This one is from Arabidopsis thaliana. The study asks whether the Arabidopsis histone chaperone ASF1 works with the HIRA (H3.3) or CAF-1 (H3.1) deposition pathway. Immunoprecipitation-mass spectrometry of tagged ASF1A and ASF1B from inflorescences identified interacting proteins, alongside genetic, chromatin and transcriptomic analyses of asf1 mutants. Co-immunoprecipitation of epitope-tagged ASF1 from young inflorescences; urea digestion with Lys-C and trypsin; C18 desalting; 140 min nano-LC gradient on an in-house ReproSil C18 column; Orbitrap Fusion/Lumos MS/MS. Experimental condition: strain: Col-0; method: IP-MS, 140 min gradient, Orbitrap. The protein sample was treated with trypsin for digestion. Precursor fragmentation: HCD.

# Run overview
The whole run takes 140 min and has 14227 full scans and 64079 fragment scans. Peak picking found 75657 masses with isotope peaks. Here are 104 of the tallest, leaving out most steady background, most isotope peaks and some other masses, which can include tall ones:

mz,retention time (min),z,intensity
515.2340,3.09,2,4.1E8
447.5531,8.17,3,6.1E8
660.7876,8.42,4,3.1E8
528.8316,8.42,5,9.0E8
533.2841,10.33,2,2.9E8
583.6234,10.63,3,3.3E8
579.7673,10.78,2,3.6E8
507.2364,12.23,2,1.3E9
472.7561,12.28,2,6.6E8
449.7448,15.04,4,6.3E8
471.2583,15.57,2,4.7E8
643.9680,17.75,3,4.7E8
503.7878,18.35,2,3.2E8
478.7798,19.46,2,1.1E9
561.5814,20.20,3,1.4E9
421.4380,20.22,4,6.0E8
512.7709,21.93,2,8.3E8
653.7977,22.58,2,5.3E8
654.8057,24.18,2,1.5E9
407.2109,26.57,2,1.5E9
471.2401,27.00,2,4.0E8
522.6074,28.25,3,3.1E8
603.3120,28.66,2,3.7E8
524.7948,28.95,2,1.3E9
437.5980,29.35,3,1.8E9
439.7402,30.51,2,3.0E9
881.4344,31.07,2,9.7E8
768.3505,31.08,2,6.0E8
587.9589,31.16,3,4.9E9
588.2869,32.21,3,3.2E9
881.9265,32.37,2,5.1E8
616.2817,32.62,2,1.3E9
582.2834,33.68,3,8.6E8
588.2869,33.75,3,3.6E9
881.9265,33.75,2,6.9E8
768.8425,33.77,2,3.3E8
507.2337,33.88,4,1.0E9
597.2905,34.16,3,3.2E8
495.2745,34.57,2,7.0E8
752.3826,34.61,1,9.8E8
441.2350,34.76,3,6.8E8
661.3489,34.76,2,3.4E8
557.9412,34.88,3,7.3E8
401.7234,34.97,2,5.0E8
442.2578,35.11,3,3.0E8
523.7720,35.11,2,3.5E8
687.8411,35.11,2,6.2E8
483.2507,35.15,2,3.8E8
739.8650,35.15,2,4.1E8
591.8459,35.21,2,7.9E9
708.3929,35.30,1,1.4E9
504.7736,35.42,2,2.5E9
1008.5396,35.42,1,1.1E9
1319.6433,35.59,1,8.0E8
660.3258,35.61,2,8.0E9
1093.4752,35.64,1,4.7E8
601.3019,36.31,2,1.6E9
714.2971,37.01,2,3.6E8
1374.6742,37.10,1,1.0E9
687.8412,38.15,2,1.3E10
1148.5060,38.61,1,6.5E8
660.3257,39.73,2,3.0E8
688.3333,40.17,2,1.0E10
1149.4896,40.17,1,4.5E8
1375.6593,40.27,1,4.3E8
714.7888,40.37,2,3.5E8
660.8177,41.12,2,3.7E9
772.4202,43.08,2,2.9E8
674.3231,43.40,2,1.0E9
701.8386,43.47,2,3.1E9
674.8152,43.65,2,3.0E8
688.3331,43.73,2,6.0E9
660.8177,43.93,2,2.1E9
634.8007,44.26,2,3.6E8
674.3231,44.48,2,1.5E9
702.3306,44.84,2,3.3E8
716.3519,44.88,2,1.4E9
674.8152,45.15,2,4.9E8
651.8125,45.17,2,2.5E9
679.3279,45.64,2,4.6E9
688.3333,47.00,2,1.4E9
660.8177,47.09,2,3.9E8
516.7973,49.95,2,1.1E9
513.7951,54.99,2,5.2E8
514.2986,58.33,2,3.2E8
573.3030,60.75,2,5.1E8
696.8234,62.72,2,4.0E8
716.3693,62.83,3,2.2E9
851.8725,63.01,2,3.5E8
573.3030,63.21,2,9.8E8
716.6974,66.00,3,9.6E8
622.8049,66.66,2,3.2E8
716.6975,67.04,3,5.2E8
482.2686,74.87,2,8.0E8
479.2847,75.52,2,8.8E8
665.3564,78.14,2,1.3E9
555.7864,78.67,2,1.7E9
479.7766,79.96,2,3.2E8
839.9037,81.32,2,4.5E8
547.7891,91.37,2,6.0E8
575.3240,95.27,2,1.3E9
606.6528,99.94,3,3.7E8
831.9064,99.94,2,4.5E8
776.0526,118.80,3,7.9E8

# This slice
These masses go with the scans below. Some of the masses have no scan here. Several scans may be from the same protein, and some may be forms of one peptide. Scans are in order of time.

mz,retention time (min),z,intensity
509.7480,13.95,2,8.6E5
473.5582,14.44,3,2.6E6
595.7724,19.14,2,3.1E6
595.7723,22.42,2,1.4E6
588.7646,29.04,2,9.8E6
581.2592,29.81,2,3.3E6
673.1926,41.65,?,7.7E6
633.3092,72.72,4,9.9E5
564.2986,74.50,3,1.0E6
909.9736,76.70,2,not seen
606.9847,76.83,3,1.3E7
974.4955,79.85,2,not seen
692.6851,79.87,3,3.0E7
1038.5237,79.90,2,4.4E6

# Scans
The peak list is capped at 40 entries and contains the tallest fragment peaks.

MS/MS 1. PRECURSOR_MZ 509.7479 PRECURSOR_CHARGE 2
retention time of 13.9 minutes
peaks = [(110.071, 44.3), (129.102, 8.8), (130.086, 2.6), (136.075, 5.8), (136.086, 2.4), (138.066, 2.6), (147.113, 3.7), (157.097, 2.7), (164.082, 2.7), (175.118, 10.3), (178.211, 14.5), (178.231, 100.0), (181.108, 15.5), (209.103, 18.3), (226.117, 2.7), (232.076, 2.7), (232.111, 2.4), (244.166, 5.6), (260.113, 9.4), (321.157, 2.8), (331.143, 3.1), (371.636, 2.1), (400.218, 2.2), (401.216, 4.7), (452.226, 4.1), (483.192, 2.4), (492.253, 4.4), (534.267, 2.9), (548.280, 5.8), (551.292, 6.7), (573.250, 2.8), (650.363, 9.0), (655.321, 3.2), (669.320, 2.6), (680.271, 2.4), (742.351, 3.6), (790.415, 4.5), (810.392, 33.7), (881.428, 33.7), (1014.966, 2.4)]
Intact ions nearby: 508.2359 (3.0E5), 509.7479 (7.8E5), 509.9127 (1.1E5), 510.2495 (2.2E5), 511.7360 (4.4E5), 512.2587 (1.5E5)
Assigned peaks: 110.07 is imm(H); 129.10 is internal-VG-CO; 136.08 is imm(Y); 157.10 is internal-VG; 175.12 is y1; 181.11 is a2; 209.10 is b2; 232.08 is internal-AC(+57.02); 321.16 is y2-NH3; 331.14 is internal-AC(+57.02)V; 452.23 is y4; 534.27 is y5-NH3; 551.29 is y5; 650.36 is y6; 810.39 is y7; 881.43 is y8
Best match: HAC(+57.02)VVGGYR (secure)
Source protein: rRNA 2'-O-methyltransferase fibrillarin 1 (FIB1, Q9FEF8) (or a close relative)

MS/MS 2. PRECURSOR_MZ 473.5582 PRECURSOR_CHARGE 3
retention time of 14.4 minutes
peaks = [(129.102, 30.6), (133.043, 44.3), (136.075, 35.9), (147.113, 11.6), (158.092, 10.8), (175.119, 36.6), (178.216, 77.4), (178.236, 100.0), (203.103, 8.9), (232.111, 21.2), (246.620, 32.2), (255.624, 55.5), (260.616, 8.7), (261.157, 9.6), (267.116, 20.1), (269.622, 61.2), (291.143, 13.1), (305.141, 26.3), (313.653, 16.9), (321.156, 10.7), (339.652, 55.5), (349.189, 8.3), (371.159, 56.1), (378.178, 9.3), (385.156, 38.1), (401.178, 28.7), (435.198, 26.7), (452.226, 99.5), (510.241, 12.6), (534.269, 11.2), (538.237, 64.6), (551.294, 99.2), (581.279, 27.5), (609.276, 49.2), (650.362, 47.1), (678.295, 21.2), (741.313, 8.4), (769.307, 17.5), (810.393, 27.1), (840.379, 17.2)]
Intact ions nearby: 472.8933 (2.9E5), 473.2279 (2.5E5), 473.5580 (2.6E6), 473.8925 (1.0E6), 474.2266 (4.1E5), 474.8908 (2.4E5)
Compared with scan 1, this peptide measures about 400.17 Da heavier. Recurring here: that scan's y1, y4, y5, y6 and y7. Moved by the same mass: that scan's b2 to 609.28 (b5 here).
Assigned peaks: 133.04 is imm(C(cam)); 136.08 is imm(Y); 158.09 is y1-NH3; 175.12 is y1; 260.62 is b4-H2O++; 269.62 is b4++; 305.14 is b5++; 321.16 is y2-NH3; 378.18 is y3-NH3; 385.16 is b6++; 401.18 is b3; 435.20 is y4-NH3; 452.23 is y4; 510.24 is a4; 534.27 is y5-NH3; 538.24 is b4; 551.29 is y5; 581.28 is a5; 609.28 is b5; 650.36 is y6; 741.31 is a6; 769.31 is b6; 810.39 is y7
Best match: ERDHAC(+57.02)VVGGYR (secure)
Source protein: rRNA 2'-O-methyltransferase fibrillarin 1 (FIB1, Q9FEF8) (or a close relative)

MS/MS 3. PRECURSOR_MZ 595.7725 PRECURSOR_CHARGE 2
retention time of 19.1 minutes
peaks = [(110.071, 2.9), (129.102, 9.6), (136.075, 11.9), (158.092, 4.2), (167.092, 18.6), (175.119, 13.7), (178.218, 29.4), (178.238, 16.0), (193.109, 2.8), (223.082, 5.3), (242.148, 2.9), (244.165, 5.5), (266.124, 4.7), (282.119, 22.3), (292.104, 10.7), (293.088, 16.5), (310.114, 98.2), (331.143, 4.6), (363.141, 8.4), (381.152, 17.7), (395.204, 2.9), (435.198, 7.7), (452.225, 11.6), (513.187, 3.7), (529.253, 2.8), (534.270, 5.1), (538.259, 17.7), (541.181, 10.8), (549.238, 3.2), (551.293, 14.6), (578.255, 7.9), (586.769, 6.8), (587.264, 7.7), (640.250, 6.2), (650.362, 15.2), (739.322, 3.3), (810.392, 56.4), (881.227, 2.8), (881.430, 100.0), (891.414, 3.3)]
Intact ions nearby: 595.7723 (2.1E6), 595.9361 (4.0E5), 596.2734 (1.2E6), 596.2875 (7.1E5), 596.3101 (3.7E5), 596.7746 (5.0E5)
Against scan 1, the neutral mass is about 172.05 Da heavier. The peaks in common include scan 1's y1, y4, y5, y6, y7 and y8. Moved by the same mass: that scan's b2 to 381.15 (b3 here).
Assigned peaks: 110.07 is imm(H); 136.08 is imm(Y); 158.09 is y1-NH3; 175.12 is y1; 266.12 is internal-H(+57.02)A; 282.12 is a2; 292.10 is b2-H2O; 310.11 is b2; 331.14 is internal-AC(+57.02)V; 363.14 is b3-H2O; 381.15 is b3; 395.20 is y3; 435.20 is y4-NH3; 452.23 is y4; 513.19 is a4; 534.27 is y5-NH3; 538.26 is y9++; 541.18 is b4; 551.29 is y5; 586.77 is parent-H2O++; 587.26 is parent-NH3++; 640.25 is b5; 650.36 is y6; 739.32 is b6; 810.39 is y7; 881.43 is y8
Best match: DH(+57.02)AC(+57.02)VVGGYR (favoured); alternatively (+57.02)-DHAC(+57.02)VVGGYR (outside chance)
Source protein: rRNA 2'-O-methyltransferase fibrillarin 1 (FIB1, Q9FEF8) (or a close relative), if the peptide is right

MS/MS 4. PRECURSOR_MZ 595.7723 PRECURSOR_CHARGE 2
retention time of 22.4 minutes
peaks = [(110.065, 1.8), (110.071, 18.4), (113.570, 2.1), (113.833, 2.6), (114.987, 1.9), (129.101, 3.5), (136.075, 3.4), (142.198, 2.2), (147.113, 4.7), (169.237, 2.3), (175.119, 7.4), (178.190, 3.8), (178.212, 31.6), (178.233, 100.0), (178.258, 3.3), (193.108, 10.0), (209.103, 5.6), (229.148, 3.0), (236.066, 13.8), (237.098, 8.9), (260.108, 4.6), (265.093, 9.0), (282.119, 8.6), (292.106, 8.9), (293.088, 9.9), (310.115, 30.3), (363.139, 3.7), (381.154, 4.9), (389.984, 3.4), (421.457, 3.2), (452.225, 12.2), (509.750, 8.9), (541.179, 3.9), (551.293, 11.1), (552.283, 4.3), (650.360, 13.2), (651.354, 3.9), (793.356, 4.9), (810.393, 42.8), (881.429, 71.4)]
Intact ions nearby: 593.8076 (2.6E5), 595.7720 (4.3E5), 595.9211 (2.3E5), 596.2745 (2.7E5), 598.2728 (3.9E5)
Relative to scan 1, the neutral mass is about 172.05 Da heavier. Shared peaks include that scan's y1, y4, y5, y6, y7 and y8. Shifted by that mass: that scan's b2 to 381.15 (b3 here).
Assigned peaks: 110.07 is imm(H); 136.08 is imm(Y); 175.12 is y1; 209.10 is internal-HA; 260.11 is internal-C(+57.02)V; 282.12 is a2; 292.11 is b2-H2O; 310.12 is b2; 363.14 is b3-H2O; 381.15 is b3; 452.23 is y4; 509.75 is y9++; 541.18 is b4; 551.29 is y5; 650.36 is y6; 810.39 is y7; 881.43 is y8
Best match: (+57.02)-DHAC(+57.02)VVGGYR (favoured); alternatively DH(+57.02)AC(+57.02)VVGGYR (outside chance); alternatively D(+57.02)HAC(+57.02)VVGGYR (outside chance)
Source protein: rRNA 2'-O-methyltransferase fibrillarin 1 (FIB1, Q9FEF8) (or a close relative)

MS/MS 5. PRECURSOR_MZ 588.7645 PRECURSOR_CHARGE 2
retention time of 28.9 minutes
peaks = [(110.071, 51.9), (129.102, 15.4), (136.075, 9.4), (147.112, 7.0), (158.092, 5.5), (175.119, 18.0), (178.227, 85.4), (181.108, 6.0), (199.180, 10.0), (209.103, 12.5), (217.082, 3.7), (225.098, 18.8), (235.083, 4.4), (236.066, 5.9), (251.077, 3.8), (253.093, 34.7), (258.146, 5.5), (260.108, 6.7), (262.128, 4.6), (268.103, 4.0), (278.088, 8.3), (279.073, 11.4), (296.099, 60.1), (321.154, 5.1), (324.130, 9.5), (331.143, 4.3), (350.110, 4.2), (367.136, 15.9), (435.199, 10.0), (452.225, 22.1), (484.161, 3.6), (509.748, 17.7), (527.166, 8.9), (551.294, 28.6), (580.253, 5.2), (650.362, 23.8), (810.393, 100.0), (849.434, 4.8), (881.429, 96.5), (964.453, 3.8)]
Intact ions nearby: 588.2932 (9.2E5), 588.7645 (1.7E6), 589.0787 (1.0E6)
Against scan 1, this peptide measures about 158.03 Da heavier. Recurring here: scan 1's y1, y4, y5, y6, y7 and y8. Shifted by that mass: scan 1's b2 to 367.14 (b3 here).
Assigned peaks: 110.07 is imm(H); 136.08 is imm(Y); 158.09 is y1-NH3; 175.12 is y1; 181.11 is internal-HA-CO; 209.10 is internal-HA; 260.11 is internal-C(+57.02)V; 268.10 is a2; 278.09 is b2-H2O; 296.10 is b2; 321.15 is y2-NH3; 331.14 is internal-AC(+57.02)V; 367.14 is b3; 435.20 is y4-NH3; 452.23 is y4; 509.75 is y9++; 527.17 is b4; 551.29 is y5; 580.25 is parent-NH3++; 650.36 is y6; 810.39 is y7; 881.43 is y8
Best match: (+43.01)-DHAC(+57.02)VVGGYR (probable)
Source protein: rRNA 2'-O-methyltransferase fibrillarin 1 (FIB1, Q9FEF8) (or a close relative)

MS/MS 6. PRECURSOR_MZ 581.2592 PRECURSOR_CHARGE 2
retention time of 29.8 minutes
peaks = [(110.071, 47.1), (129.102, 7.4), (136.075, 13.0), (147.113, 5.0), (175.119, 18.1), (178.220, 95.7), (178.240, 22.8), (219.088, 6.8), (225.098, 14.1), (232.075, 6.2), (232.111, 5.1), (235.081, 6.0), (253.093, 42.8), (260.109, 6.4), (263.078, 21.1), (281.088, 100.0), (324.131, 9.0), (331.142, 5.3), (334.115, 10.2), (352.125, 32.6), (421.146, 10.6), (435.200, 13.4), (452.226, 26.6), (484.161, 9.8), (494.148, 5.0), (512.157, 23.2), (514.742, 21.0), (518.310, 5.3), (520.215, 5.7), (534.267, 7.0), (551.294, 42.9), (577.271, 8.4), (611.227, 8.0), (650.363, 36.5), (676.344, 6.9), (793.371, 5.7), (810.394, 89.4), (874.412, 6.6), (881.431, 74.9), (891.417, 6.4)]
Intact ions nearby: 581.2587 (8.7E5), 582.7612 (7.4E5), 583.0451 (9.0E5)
Against scan 5, the neutral mass is about 15.01 Da lighter. The peaks in common include that scan's y1, y4, y5, y6, y7 and y8. Moved by the same mass: scan 5's b2 to 281.09, b3 to 352.13, b4 to 512.16.
Assigned peaks: 110.07 is imm(H); 136.08 is imm(Y); 175.12 is y1; 232.08 is internal-AC(+57.02); 253.09 is a2; 263.08 is b2-H2O; 281.09 is b2; 324.13 is a3; 331.14 is internal-AC(+57.02)V; 334.12 is b3-H2O; 352.13 is b3; 435.20 is y4-NH3; 452.23 is y4; 484.16 is a4; 494.15 is b4-H2O; 512.16 is b4; 534.27 is y5-NH3; 551.29 is y5; 611.23 is b5; 650.36 is y6; 793.37 is y7-NH3; 810.39 is y7; 881.43 is y8
Best match: (+27.99)-DHAC(+57.02)VVGGYR (probable)
Source protein: rRNA 2'-O-methyltransferase fibrillarin 1 (FIB1, Q9FEF8) (or a close relative)

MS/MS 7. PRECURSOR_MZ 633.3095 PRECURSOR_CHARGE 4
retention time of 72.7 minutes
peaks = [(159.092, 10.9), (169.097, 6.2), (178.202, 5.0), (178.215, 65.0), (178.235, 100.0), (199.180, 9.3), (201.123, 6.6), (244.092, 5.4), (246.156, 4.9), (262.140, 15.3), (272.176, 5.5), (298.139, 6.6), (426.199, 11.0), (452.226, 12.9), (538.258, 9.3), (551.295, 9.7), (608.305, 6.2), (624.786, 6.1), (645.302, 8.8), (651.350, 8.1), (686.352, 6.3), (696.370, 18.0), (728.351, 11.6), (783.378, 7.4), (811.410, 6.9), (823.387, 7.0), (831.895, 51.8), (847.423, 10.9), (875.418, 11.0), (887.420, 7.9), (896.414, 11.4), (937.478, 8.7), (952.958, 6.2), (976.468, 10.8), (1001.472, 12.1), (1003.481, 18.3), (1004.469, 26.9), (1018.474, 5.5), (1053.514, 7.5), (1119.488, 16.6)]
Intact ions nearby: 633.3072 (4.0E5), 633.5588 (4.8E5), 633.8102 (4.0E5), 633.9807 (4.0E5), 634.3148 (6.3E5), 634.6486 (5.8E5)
Assigned peaks: 169.10 is b2; 298.14 is b3; 426.20 is b4; 452.23 is y4; 551.30 is y5; 608.31 is b6-H2O; 645.30 is internal-PFERD; 823.39 is y14-NH3++; 831.90 is y14++; 887.42 is y15-H2O++; 896.41 is y15++; 952.96 is y16++; 1001.47 is y9-NH3; 1003.48 is y17++
Best match: PAEQVTLEPFERDHAC(+57.02)VVGGYR (secure)
Source protein: rRNA 2'-O-methyltransferase fibrillarin 1 (FIB1, Q9FEF8) (or a close relative)

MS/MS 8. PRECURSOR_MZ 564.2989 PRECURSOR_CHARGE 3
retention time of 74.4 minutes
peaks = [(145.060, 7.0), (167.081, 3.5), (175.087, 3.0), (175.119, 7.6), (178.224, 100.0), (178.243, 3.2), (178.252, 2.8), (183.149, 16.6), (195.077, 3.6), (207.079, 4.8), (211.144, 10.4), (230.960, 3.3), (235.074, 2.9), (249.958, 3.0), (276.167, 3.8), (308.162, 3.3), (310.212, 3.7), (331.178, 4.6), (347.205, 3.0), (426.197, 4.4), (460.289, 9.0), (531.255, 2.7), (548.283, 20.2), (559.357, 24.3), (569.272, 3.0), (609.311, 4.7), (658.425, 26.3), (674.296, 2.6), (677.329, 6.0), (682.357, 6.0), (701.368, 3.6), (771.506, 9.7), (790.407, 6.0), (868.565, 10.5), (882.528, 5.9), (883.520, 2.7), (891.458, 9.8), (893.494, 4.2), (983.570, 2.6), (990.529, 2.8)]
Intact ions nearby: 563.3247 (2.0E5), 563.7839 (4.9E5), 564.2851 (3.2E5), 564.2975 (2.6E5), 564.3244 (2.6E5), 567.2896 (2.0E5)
Assigned peaks: 175.12 is y1; 276.17 is b2; 531.26 is y4-NH3; 548.28 is y4; 677.33 is y5; 701.37 is b6; 790.41 is y6; 891.46 is y7; 990.53 is y8
Best match: FKPAEQVTLEPFER (secure)
Source protein: rRNA 2'-O-methyltransferase fibrillarin 1 (FIB1, Q9FEF8) (or a close relative)

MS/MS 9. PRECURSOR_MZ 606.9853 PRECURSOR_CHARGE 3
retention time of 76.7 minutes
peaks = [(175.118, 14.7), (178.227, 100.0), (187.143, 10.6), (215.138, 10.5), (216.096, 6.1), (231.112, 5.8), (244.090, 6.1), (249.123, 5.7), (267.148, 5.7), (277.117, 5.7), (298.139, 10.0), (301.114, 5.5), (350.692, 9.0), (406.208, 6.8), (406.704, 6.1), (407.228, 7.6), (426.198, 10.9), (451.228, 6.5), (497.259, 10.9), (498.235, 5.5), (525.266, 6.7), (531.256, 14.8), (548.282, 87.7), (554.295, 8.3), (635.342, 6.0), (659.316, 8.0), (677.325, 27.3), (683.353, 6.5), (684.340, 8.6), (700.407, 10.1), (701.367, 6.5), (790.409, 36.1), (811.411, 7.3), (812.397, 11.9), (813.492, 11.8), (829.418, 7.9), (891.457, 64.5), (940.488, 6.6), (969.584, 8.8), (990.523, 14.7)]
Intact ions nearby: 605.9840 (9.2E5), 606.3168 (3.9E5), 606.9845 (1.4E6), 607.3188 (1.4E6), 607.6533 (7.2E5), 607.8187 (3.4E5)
Against scan 8, this peptide measures about 128.06 Da heavier. Recurring here: scan 8's y1, y4, y5, y6, y7 and y8. Moved by the same mass: scan 8's b6 to 829.42 (b7 here).
Assigned peaks: 175.12 is y1; 187.14 is internal-TL-CO; 215.14 is internal-TL; 249.12 is internal-FE-CO; 277.12 is internal-FE; 298.14 is internal-PAE; 406.21 is b7-H2O++; 406.70 is b7-NH3++; 426.20 is internal-PAEQ; 451.23 is y3; 525.27 is internal-PAEQV; 531.26 is y4-NH3; 548.28 is y4; 659.32 is y5-H2O; 677.33 is y5; 683.35 is b6-H2O; 684.34 is b6-NH3; 701.37 is b6; 790.41 is y6; 811.41 is b7-H2O; 812.40 is b7-NH3; 829.42 is b7; 891.46 is y7; 990.52 is y8
Best match: QFKPAEQVTLEPFER (secure)
Source protein: rRNA 2'-O-methyltransferase fibrillarin 1 (FIB1, Q9FEF8) (or a close relative)

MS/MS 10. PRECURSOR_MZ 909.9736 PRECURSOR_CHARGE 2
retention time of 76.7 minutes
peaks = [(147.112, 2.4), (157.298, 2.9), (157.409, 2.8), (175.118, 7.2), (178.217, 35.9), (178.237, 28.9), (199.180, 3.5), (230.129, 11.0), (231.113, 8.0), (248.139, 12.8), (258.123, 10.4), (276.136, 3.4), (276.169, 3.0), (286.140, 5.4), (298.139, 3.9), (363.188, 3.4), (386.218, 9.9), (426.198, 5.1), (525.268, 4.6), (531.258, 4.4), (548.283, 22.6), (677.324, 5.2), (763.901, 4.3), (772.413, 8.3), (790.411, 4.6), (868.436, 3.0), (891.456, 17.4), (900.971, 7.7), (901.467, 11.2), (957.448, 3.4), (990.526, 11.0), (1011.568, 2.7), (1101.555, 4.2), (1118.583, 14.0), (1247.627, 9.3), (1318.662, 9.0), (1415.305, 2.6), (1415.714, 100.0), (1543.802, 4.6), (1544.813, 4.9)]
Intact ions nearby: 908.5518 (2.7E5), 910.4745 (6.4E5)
Same neutral mass as scan 9, in a different charge state and at about the same time. Shared peaks include that scan's y1, y4, y5, y6, y7 and y8.
Assigned peaks: 175.12 is y1; 248.14 is a2; 258.12 is b2-H2O; 276.14 is b2; 276.17 is internal-FK; 298.14 is internal-PAE; 386.22 is b3-H2O; 426.20 is internal-PAEQ; 525.27 is internal-PAEQV; 531.26 is y4-NH3; 548.28 is y4; 677.32 is y5; 763.90 is y13-NH3++; 772.41 is y13++; 790.41 is y6; 891.46 is y7; 900.97 is parent-H2O++; 901.47 is parent-NH3++; 990.53 is y8; 1101.56 is y9-NH3; 1118.58 is y9; 1247.63 is y10; 1318.66 is y11; 1415.71 is y12; 1543.80 is y13; 1544.81 is y13 M+1
Best match: QFKPAEQVTLEPFER (secure)
Source protein: rRNA 2'-O-methyltransferase fibrillarin 1 (FIB1, Q9FEF8) (or a close relative)

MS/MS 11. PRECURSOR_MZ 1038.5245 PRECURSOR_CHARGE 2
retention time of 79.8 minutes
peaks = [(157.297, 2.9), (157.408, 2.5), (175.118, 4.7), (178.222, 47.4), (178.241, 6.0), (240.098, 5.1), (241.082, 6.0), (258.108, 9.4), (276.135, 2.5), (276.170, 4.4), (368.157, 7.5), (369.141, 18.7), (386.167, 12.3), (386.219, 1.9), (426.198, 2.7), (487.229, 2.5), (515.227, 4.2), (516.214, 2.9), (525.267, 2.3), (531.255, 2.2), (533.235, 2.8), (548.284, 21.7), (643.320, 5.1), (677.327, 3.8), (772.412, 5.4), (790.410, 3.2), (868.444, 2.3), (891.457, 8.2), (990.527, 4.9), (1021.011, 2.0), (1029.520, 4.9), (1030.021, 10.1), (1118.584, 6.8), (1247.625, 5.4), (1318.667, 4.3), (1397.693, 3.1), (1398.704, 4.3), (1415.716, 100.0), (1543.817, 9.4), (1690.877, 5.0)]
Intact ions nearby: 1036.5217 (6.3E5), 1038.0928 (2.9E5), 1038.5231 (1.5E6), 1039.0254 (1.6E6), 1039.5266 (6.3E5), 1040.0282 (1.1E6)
Relative to scan 9, this peptide measures about 257.10 Da heavier. Shared peaks include that scan's y1, y4, y5, y6, y7 and y8.
Assigned peaks: 175.12 is y1; 240.10 is b2-H2O; 241.08 is b2-NH3; 258.11 is b2; 276.14 is internal-QF; 276.17 is internal-FK; 368.16 is b3-H2O; 369.14 is b3-NH3; 386.17 is b3; 426.20 is internal-PAEQ; 515.23 is b4-H2O; 516.21 is b4-NH3; 525.27 is internal-PAEQV; 531.26 is y4-NH3; 533.24 is b4; 548.28 is y4; 643.32 is b5-H2O; 677.33 is y5; 772.41 is y13++; 790.41 is y6; 891.46 is y7; 990.53 is y8; 1029.52 is parent-H2O++; 1030.02 is parent-NH3++; 1118.58 is y9; 1247.63 is y10; 1318.67 is y11; 1397.69 is y12-H2O; 1398.70 is y12-NH3; 1415.72 is y12; 1543.82 is y13; 1690.88 is y14
Best match: QEQFKPAEQVTLEPFER (secure)
Source protein: rRNA 2'-O-methyltransferase fibrillarin 1 (FIB1, Q9FEF8) (or a close relative)

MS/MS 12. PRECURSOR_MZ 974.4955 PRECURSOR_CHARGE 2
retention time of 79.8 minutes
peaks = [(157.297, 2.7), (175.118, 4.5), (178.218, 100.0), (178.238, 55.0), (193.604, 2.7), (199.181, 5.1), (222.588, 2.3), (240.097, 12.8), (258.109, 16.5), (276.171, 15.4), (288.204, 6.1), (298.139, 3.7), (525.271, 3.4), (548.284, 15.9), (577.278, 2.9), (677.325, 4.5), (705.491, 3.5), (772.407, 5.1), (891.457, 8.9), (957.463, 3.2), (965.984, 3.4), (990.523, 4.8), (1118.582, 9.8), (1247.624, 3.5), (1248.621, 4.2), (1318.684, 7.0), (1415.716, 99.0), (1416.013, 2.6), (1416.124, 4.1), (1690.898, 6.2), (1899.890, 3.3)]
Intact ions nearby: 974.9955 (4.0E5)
Against scan 11, this peptide measures about 128.06 Da lighter. Recurring here: scan 11's y5, y7, y8, y9, y10, y12, y13++ and y14. Shifted by that mass: scan 11's b3 to 258.11 (b2 here).
Assigned peaks: 175.12 is y1; 240.10 is b2-H2O; 258.11 is b2; 276.17 is internal-FK; 298.14 is internal-PAE; 548.28 is y4; 677.33 is y5; 772.41 is y13++; 891.46 is y7; 965.98 is parent-NH3++; 990.52 is y8; 1118.58 is y9; 1247.62 is y10; 1248.62 is y10 M+1; 1415.72 is y12; 1690.90 is y14
Best match: EQFKPAEQVTLEPFER (secure)
Source protein: rRNA 2'-O-methyltransferase fibrillarin 1 (FIB1, Q9FEF8) (or a close relative)

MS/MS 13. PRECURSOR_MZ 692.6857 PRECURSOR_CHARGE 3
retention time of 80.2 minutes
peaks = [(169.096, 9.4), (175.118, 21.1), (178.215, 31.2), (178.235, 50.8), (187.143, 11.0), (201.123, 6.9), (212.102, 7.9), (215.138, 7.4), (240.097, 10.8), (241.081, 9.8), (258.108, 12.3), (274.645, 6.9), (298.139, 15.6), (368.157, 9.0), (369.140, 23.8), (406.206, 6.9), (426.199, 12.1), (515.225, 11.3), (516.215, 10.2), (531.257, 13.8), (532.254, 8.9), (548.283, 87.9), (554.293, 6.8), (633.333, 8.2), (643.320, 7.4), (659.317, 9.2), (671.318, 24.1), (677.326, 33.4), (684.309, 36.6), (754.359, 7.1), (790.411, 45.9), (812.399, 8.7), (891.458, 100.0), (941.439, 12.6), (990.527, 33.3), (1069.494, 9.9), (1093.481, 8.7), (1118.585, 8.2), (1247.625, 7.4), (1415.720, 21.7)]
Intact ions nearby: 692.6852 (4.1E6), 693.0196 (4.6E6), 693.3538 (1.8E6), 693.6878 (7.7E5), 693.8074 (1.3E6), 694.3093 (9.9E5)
Same neutral mass as scan 11, in a different charge state and at about the same time. Recurring here: scan 11's y4, y5, y6, y7, y8, y9, y10 and y12.
Assigned peaks: 169.10 is internal-PA; 175.12 is y1; 187.14 is internal-TL-CO; 201.12 is internal-VT; 215.14 is internal-TL; 240.10 is b2-H2O; 241.08 is b2-NH3; 258.11 is b2; 274.65 is y4++; 298.14 is internal-PAE; 368.16 is b3-H2O; 369.14 is b3-NH3; 406.21 is b7-H2O++; 426.20 is internal-PAEQ; 515.23 is b4-H2O; 531.26 is y4-NH3; 548.28 is y4; 643.32 is b5-H2O; 659.32 is y5-H2O; 677.33 is y5; 790.41 is y6; 812.40 is b7-NH3; 891.46 is y7; 941.44 is b8-NH3; 990.53 is y8; 1069.49 is b9-NH3; 1118.59 is y9; 1247.63 is y10; 1415.72 is y12
Best match: QEQFKPAEQVTLEPFER (secure)
Source protein: rRNA 2'-O-methyltransferase fibrillarin 1 (FIB1, Q9FEF8) (or a close relative)

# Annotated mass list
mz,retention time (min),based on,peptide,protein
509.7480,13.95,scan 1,HAC(+57.02)VVGGYR,FIB1 (or a close relative)
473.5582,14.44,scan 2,ERDHAC(+57.02)VVGGYR,FIB1 (or a close relative)
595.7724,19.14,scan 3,DH(+57.02)AC(+57.02)VVGGYR (uncertain),"FIB1 (or a close relative), if the peptide is right"
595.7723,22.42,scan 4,(+57.02)-DHAC(+57.02)VVGGYR (site uncertain),FIB1 (or a close relative)
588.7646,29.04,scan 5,(+43.01)-DHAC(+57.02)VVGGYR,FIB1 (or a close relative)
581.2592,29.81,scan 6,(+27.99)-DHAC(+57.02)VVGGYR,FIB1 (or a close relative)
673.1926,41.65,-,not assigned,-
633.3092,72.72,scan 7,PAEQVTLEPFERDHAC(+57.02)VVGGYR,FIB1 (or a close relative)
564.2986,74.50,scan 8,FKPAEQVTLEPFER,FIB1 (or a close relative)
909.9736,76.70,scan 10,QFKPAEQVTLEPFER,FIB1 (or a close relative)
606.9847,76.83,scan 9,QFKPAEQVTLEPFER,FIB1 (or a close relative)
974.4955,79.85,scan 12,EQFKPAEQVTLEPFER,FIB1 (or a close relative)
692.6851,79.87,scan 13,QEQFKPAEQVTLEPFER,FIB1 (or a close relative)
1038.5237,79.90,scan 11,QEQFKPAEQVTLEPFER,FIB1 (or a close relative)

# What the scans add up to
- Scans 1, 2, 4, 5, 6, 7, 8, 9, 10, 11, 12 and 13: 8 peptides of rRNA 2'-O-methyltransferase fibrillarin 1 (FIB1, Q9FEF8). These scans cover residues 272-298 of its 308 residues. Each could also come from a close relative. Scan 3 may belong here too.